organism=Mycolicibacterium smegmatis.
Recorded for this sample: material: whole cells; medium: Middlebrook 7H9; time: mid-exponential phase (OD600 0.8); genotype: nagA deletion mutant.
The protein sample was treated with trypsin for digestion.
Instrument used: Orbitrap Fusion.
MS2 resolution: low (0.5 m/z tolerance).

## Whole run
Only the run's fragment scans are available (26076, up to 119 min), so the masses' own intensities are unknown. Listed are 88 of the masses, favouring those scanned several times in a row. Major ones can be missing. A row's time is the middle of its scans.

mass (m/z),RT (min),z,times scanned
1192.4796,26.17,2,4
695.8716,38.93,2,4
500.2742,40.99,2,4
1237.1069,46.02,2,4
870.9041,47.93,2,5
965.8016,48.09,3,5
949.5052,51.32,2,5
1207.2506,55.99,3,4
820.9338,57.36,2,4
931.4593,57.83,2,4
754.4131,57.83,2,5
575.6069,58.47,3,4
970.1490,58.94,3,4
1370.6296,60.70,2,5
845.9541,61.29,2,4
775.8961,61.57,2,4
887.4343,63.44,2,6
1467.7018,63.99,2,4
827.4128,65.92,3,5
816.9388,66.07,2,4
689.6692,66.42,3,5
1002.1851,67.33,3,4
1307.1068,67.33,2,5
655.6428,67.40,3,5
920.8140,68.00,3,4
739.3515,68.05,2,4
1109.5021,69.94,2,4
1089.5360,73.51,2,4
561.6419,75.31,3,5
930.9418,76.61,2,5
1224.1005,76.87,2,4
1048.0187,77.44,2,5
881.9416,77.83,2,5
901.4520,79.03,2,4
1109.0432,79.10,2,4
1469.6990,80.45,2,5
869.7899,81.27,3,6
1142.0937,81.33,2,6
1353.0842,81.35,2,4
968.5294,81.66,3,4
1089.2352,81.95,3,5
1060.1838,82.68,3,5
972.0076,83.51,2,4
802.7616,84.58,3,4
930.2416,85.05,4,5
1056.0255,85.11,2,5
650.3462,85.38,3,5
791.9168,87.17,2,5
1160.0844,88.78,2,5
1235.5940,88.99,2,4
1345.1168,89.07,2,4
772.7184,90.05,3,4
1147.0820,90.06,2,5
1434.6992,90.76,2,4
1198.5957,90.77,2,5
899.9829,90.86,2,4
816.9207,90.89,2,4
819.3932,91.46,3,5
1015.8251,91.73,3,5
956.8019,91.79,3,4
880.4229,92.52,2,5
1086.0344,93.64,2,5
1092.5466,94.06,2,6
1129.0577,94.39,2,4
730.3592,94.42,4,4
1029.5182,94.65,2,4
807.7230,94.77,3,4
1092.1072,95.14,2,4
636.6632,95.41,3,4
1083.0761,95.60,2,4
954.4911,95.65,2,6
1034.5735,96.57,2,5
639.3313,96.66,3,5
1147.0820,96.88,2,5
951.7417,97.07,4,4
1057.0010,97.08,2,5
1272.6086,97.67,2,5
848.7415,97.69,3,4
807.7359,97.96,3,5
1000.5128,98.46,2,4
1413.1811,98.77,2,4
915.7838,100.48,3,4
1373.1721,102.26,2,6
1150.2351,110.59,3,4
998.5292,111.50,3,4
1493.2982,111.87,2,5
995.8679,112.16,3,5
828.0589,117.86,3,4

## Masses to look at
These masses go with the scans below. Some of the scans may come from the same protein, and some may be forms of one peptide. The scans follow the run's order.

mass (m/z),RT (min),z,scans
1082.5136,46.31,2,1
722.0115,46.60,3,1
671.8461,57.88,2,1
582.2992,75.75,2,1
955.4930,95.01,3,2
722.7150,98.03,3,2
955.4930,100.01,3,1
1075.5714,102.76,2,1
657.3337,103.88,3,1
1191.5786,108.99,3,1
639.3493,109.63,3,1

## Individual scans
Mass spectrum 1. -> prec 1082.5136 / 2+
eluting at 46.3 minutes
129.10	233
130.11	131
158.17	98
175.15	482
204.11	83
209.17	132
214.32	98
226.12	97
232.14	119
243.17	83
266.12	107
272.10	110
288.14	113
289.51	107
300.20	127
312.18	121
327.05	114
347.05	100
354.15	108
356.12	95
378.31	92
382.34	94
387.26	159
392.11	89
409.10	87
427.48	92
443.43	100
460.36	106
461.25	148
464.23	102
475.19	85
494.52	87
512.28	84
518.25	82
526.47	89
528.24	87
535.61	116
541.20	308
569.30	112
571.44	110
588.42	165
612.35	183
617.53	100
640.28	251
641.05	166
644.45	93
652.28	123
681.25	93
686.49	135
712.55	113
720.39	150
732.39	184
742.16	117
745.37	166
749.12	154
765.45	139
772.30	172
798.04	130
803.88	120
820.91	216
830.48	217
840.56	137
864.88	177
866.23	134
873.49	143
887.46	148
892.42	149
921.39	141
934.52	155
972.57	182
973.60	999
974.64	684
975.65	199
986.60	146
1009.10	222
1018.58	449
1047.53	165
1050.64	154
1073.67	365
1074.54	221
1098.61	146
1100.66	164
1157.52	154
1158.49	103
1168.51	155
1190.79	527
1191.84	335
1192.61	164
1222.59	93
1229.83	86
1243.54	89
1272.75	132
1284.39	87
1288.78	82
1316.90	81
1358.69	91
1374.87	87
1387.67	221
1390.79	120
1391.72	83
Fragment annotation:
129.10 b2
175.15 y1
266.12 b3
272.10 y2-H2O
392.11 b5-H2O
460.36 y4
541.20 b6
612.35 a7
640.28 b7
772.30 y8
873.49 y9
892.42 b9
972.57 y10
1018.58 y20^2+
1073.67 precursor-H2O^2+
1157.52 y12
1158.49 y12 isotope
1272.75 y13
1387.67 y14
Candidate: AGHGSMVHDDNAVTAIAGAVDR
Reliability: confident
Source protein: Peptidase M20 (MSMEG_4200, A0QZZ1)

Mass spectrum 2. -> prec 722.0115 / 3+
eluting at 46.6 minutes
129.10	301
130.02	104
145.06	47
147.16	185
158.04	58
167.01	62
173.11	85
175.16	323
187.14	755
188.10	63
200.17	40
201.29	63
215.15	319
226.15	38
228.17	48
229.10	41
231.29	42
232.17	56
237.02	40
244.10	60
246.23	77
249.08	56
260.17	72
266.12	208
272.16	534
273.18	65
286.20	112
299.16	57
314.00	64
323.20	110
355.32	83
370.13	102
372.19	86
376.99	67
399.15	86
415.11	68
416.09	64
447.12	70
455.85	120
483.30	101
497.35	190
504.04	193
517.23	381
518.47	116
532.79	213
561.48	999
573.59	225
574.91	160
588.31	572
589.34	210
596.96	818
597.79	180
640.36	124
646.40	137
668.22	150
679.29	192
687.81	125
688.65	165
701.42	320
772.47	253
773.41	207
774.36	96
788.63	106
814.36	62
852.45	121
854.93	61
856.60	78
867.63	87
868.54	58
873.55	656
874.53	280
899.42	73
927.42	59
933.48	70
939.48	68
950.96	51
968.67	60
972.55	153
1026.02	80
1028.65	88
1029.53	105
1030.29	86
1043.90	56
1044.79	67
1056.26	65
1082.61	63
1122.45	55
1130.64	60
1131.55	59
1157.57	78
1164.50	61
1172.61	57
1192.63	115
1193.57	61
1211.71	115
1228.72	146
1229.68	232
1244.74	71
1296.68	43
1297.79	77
The same neutral mass as scan 1, in a different charge state and at about the same time. The peaks in common include that scan's b2, b3, b7, y1, y8, y9, y10 and y12.
Fragment annotation:
129.10 b2
175.16 y1
266.12 b3
272.16 y2-H2O
323.20 b4
372.19 y3-NH3
517.23 y5
561.48 b11^2+
588.31 y6
589.34 y6 isotope
596.96 b12^2+
640.36 b7
646.40 b13^2+
687.81 b14-H2O^2+
701.42 y7
772.47 y8
873.55 y9
874.53 y9 isotope
972.55 y10
1157.57 y12
1192.63 b12
1193.57 b12 isotope
Candidate: AGHGSMVHDDNAVTAIAGAVDR
Reliability: confident
Source protein: Peptidase M20 (MSMEG_4200, A0QZZ1)

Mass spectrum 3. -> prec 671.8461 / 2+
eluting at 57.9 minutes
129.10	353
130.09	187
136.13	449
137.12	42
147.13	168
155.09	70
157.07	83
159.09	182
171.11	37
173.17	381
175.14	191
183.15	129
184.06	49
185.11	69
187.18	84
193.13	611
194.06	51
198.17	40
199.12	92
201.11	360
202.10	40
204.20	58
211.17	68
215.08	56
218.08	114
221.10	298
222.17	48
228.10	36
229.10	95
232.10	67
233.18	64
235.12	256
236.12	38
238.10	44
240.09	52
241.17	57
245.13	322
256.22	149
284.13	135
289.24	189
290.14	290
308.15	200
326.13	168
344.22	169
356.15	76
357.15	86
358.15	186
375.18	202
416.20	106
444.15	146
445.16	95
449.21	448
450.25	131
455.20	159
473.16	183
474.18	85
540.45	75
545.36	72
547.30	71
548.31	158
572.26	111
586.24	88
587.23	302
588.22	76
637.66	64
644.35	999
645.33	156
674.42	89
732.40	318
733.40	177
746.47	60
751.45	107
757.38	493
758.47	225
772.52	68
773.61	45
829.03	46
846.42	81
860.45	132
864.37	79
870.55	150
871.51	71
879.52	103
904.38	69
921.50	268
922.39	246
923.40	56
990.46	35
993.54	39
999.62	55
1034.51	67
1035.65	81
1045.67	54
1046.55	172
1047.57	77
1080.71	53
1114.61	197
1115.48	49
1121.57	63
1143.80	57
Fragment annotation:
157.07 y1-H2O
175.14 y1
201.11 a2
211.17 b2-H2O
229.10 b2
326.13 b3-H2O
344.22 b3
358.15 y3-NH3
375.18 y3
455.20 b4-H2O
473.16 b4
586.24 b5
587.23 y5
588.22 y5 isotope
644.35 y6
645.33 y6 isotope
757.38 y7
758.47 y7 isotope
870.55 y8
871.51 y8 isotope
999.62 y9
1114.61 y10
1115.48 y10 isotope
Candidate: EVDELIGPDVTR
Reliability: confident
Source protein: Peptidase M20 (MSMEG_4200, A0QZZ1)

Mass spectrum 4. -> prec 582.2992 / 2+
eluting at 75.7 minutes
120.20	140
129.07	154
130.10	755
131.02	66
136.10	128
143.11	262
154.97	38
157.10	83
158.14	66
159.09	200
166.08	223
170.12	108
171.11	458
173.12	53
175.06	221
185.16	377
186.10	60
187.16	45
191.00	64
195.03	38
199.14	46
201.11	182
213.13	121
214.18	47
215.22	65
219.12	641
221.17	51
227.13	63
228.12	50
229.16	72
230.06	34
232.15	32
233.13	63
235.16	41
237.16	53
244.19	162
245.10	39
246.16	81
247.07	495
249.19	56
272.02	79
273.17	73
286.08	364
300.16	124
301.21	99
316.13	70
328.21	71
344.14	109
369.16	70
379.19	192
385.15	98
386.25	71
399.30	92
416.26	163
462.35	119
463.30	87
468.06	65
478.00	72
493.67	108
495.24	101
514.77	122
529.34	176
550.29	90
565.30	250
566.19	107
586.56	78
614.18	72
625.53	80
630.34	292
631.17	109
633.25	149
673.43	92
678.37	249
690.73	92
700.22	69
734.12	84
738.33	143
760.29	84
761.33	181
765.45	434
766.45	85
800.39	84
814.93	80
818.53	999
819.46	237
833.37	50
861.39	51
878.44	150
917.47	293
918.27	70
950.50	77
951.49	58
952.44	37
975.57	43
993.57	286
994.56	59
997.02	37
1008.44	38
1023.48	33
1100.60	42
Fragment annotation:
157.10 y1-H2O
175.06 y1
219.12 a2
246.16 y2
247.07 b2
385.15 b4-H2O
416.26 y4
529.34 y5
630.34 y6
631.17 y6 isotope
761.33 y7
800.39 y8-H2O
818.53 y8
917.47 y9
Candidate: DMVGMTLAVAR
Reliability: confident
Source protein: Peptidase M20 (MSMEG_4200, A0QZZ1)

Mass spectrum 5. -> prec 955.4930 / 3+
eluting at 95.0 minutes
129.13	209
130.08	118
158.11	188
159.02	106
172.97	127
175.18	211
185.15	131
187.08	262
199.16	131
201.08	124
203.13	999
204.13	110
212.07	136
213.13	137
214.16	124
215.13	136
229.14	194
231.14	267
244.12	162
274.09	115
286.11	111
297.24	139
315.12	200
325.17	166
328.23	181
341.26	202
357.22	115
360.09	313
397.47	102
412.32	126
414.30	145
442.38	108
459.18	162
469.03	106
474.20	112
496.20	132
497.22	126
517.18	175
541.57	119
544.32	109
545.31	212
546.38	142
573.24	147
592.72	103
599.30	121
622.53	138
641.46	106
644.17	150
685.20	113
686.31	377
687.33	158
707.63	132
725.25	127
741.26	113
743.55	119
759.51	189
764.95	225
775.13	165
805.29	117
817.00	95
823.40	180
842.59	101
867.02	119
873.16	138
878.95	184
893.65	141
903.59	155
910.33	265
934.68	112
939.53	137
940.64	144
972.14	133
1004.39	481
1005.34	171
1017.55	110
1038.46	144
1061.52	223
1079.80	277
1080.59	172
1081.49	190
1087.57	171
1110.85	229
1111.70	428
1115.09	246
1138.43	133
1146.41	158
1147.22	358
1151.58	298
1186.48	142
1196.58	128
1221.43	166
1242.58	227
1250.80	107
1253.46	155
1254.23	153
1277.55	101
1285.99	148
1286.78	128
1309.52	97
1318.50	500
Fragment annotation:
158.11 y1-NH3
175.18 y1
203.13 a2
231.14 b2
360.09 b3
412.32 y7^2+
442.38 y4
474.20 b5
573.24 b6
686.31 y6
687.33 y6 isotope
775.13 y15^2+
823.40 y7
910.33 y8
939.53 y18^2+
1004.39 y19^2+
1151.58 y11
1196.58 y23^2+
Candidate: MVEGGVATIEDVDKAVVAGLSHPM(+15.99)GPLR
Reliability: confident
Source protein: 3-hydroxybutyryl-CoA dehydrogenase FadB2 (fadB2, I7F734)

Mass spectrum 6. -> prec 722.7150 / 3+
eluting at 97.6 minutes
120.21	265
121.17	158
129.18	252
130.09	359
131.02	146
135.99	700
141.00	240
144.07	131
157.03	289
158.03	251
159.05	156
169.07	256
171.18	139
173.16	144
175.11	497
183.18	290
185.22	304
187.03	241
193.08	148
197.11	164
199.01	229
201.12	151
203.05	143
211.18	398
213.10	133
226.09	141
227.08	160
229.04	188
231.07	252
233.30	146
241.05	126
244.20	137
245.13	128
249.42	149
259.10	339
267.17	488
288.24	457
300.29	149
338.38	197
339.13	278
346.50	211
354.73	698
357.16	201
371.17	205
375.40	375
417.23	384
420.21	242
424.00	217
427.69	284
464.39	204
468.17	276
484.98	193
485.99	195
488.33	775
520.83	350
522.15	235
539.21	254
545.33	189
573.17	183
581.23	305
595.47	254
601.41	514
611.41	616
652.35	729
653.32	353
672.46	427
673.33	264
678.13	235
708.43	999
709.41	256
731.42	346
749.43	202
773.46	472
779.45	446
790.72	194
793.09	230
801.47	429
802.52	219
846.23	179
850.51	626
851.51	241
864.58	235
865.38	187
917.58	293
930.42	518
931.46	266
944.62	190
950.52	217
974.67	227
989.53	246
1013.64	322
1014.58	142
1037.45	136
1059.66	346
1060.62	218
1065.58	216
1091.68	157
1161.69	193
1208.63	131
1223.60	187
Fragment annotation:
135.99 immonium Y
175.11 y1
201.12 y3^2+
267.17 a2
288.24 y2
354.73 y6^2+
520.83 b8^2+
539.21 b4
611.41 y5
708.43 y6
709.41 y6 isotope
779.45 y7
850.51 y8
851.51 y8 isotope
1013.64 y9
1014.58 y9 isotope
Candidate: M(+15.99)FDEFKEPLYAAPPLLLR
Reliability: confident
Source protein: 3-hydroxybutyryl-CoA dehydrogenase FadB2 (fadB2, I7F734)

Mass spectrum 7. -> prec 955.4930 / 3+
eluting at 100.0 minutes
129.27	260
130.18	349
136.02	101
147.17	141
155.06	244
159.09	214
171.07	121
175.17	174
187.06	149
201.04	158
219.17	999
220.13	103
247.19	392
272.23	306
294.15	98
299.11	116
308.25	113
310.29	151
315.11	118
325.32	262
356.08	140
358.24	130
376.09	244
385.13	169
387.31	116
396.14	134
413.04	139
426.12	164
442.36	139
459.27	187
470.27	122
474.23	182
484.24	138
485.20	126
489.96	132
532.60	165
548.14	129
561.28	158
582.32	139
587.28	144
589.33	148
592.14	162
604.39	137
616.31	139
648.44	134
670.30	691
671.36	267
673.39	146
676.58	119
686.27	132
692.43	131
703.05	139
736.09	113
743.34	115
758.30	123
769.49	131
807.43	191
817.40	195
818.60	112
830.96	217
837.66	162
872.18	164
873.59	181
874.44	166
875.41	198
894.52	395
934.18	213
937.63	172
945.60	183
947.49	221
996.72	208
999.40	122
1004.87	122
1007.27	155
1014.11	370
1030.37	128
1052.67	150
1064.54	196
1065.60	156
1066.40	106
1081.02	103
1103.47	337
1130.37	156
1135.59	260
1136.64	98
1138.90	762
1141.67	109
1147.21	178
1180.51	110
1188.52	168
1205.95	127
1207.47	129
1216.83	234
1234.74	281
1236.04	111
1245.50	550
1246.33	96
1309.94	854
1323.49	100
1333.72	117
Fragment annotation:
175.17 y1
219.17 a2
247.19 b2
358.24 b3-H2O
376.09 b3
385.13 y3
442.36 y4
589.33 b6
670.30 y6
671.36 y6 isotope
703.05 y14^2+
743.34 b8-H2O
807.43 y7
894.52 y8
1052.67 y20^2+
1064.54 y10
1065.60 y10 isotope
1103.47 y21^2+
1135.59 y11
1136.64 y11 isotope
1138.90 y22^2+
1216.83 y24^2+
1234.74 y12
1245.50 y25^2+
1309.94 y26^2+
1333.72 y13
Candidate: M(+15.99)VEGGVATIEDVDKAVVAGLSHPMGPLR
Reliability: confident
Source protein: 3-hydroxybutyryl-CoA dehydrogenase FadB2 (fadB2, I7F734)

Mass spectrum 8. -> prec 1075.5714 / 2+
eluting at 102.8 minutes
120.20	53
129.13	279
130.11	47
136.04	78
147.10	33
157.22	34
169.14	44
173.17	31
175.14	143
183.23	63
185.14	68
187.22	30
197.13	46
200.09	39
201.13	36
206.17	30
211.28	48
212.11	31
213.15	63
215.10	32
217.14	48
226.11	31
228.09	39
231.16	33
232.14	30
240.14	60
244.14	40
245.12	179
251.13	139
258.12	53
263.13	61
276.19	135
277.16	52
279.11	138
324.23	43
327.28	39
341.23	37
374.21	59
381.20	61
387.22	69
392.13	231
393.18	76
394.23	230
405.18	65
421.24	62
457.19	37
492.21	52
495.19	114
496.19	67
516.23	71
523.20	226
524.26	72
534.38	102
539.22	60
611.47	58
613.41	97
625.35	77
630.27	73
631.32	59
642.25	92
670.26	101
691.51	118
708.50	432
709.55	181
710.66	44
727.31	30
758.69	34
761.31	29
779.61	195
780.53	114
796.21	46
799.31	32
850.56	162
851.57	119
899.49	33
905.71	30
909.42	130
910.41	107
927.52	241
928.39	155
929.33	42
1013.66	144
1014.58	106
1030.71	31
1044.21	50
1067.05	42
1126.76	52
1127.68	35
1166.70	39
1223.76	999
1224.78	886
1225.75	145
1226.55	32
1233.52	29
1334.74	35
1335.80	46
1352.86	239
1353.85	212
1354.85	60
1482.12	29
Relative to scan 6, the neutral mass is about 15.99 Da lighter. The peaks in common include that scan's y1, y5, y6, y7, y8 and y9. Moved by the same mass: scan 6's b4 to 523.20.
Fragment annotation:
120.20 immonium F
136.04 immonium Y
157.22 y1-H2O
175.14 y1
251.13 a2
279.11 b2
394.23 b3
495.19 a4
523.20 b4
524.26 b4 isotope
611.47 y5
642.25 a5
670.26 b5
691.51 y6-NH3
708.50 y6
709.55 y6 isotope
779.61 y7
780.53 y7 isotope
850.56 y8
899.49 a7
909.42 b7-H2O
927.52 b7 or y16-H2O^2+
1013.66 y9
1014.58 y9 isotope
1126.76 y10
1127.68 y10 isotope
1223.76 y11
1224.78 y11 isotope
1334.74 y12-H2O
1335.80 y12-NH3
1352.86 y12
1353.85 y12 isotope
Candidate: MFDEFKEPLYAAPPLLLR
Reliability: confident
Source protein: 3-hydroxybutyryl-CoA dehydrogenase FadB2 (fadB2, I7F734)

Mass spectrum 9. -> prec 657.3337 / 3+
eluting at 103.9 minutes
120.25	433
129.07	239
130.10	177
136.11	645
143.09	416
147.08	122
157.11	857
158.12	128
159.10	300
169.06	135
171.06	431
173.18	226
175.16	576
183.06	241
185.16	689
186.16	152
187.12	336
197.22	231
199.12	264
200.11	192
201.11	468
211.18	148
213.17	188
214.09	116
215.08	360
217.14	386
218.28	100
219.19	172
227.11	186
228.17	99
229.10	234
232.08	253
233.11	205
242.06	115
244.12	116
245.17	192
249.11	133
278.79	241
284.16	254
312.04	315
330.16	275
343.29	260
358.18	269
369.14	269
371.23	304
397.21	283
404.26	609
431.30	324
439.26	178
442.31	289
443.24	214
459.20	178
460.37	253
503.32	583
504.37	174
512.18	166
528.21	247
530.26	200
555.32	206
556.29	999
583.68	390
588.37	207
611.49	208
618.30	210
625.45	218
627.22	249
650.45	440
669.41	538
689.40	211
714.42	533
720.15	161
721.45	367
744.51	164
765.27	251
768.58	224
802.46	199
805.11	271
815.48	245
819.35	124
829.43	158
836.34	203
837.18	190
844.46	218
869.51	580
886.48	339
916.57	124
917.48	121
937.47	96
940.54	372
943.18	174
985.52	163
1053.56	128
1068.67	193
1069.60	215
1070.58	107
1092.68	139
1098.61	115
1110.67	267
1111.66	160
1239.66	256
Fragment annotation:
120.25 immonium F
129.07 b2
136.11 immonium Y
157.11 y1-H2O
175.16 y1
232.08 y2
343.29 b4
404.26 y4
442.31 b5
503.32 y5
504.37 y5 isotope
555.32 b6
625.45 b12^2+
650.45 y6
721.45 y7
765.27 y14^2+
836.34 y8
937.47 y9
Candidate: AGVDVLVYDTTDAFVTAGR
Reliability: confident
Source protein: 3-hydroxybutyryl-CoA dehydrogenase FadB2 (fadB2, I7F734)

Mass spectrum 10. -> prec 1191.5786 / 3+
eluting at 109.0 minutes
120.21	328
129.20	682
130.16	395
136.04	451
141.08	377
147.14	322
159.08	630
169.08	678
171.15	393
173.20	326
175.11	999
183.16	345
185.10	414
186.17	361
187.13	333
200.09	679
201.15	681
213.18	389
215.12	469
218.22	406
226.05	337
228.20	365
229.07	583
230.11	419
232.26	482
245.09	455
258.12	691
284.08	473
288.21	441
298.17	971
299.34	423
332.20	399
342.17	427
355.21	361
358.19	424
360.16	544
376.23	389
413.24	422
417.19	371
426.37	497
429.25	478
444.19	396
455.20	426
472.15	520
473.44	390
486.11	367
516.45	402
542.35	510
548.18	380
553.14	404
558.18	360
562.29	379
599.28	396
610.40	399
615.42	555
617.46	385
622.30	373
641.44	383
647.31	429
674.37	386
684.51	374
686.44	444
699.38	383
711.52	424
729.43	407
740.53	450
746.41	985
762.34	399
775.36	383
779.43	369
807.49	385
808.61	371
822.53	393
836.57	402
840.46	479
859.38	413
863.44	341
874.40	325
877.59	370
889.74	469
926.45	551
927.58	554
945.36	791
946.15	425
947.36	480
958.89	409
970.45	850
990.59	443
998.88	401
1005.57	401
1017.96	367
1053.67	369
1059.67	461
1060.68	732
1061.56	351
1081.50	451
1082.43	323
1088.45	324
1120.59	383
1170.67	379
Fragment annotation: none made
Candidate: none found

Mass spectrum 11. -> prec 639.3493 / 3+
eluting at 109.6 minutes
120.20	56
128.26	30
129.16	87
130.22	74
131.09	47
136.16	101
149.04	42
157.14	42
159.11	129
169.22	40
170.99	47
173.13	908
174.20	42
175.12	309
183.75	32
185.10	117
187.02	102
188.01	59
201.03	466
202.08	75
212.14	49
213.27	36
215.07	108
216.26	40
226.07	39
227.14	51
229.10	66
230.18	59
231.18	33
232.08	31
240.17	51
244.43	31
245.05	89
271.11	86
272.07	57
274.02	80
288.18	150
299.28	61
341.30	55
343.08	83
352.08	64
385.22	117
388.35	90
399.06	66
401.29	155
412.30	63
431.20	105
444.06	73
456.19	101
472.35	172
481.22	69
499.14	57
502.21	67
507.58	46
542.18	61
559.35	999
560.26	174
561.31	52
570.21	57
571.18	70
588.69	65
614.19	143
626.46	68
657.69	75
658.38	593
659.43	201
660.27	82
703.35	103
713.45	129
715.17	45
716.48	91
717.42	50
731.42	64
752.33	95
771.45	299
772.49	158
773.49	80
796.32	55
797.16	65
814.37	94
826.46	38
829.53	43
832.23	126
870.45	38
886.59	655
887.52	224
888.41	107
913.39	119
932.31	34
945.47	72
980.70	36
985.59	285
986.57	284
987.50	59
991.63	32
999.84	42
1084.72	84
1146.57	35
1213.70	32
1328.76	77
Fragment annotation:
157.14 y1-H2O
173.13 a2
175.12 y1
201.03 b2
288.18 y2 or b3
401.29 y3
412.30 b5-H2O
472.35 y4
559.35 y5
560.26 y5 isotope
658.38 y6
659.43 y6 isotope
703.35 b8
771.45 y7
772.49 y7 isotope
814.37 b9-H2O
832.23 b9
886.59 y8
887.52 y8 isotope
913.39 b10-H2O
985.59 y9
1084.72 y10
1213.70 y11
1328.76 y12
Candidate: TVSAASADEVVDLVSALIR
Reliability: confident
Source protein: Peptidase M20 (MSMEG_4200, A0QZZ1)

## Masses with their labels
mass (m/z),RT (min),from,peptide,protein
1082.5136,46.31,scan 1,AGHGSMVHDDNAVTAIAGAVDR,Peptidase M20 (A0QZZ1)
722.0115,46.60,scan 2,AGHGSMVHDDNAVTAIAGAVDR,Peptidase M20 (A0QZZ1)
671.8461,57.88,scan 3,EVDELIGPDVTR,Peptidase M20 (A0QZZ1)
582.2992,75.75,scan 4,DMVGMTLAVAR,Peptidase M20 (A0QZZ1)
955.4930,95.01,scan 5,MVEGGVATIEDVDKAVVAGLSHPM(+15.99)GPLR,fadB2
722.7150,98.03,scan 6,M(+15.99)FDEFKEPLYAAPPLLLR,fadB2
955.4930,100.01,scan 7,M(+15.99)VEGGVATIEDVDKAVVAGLSHPMGPLR,fadB2
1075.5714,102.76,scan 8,MFDEFKEPLYAAPPLLLR,fadB2
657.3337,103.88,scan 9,AGVDVLVYDTTDAFVTAGR,fadB2
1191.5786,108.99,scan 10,no label,-
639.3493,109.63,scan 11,TVSAASADEVVDLVSALIR,Peptidase M20 (A0QZZ1)

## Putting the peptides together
- Scans 1, 2, 3, 4 and 11: 4 peptides of Peptidase M20 (MSMEG_4200, A0QZZ1). These scans cover residues 2-20, 120-130, 218-239 and 334-345 of its 444 residues.
- Scans 5, 6, 7, 8 and 9: 3 peptides of 3-hydroxybutyryl-CoA dehydrogenase FadB2 (fadB2, I7F734). These scans cover residues 27-45, 207-234 and 251-268 of its 286 residues.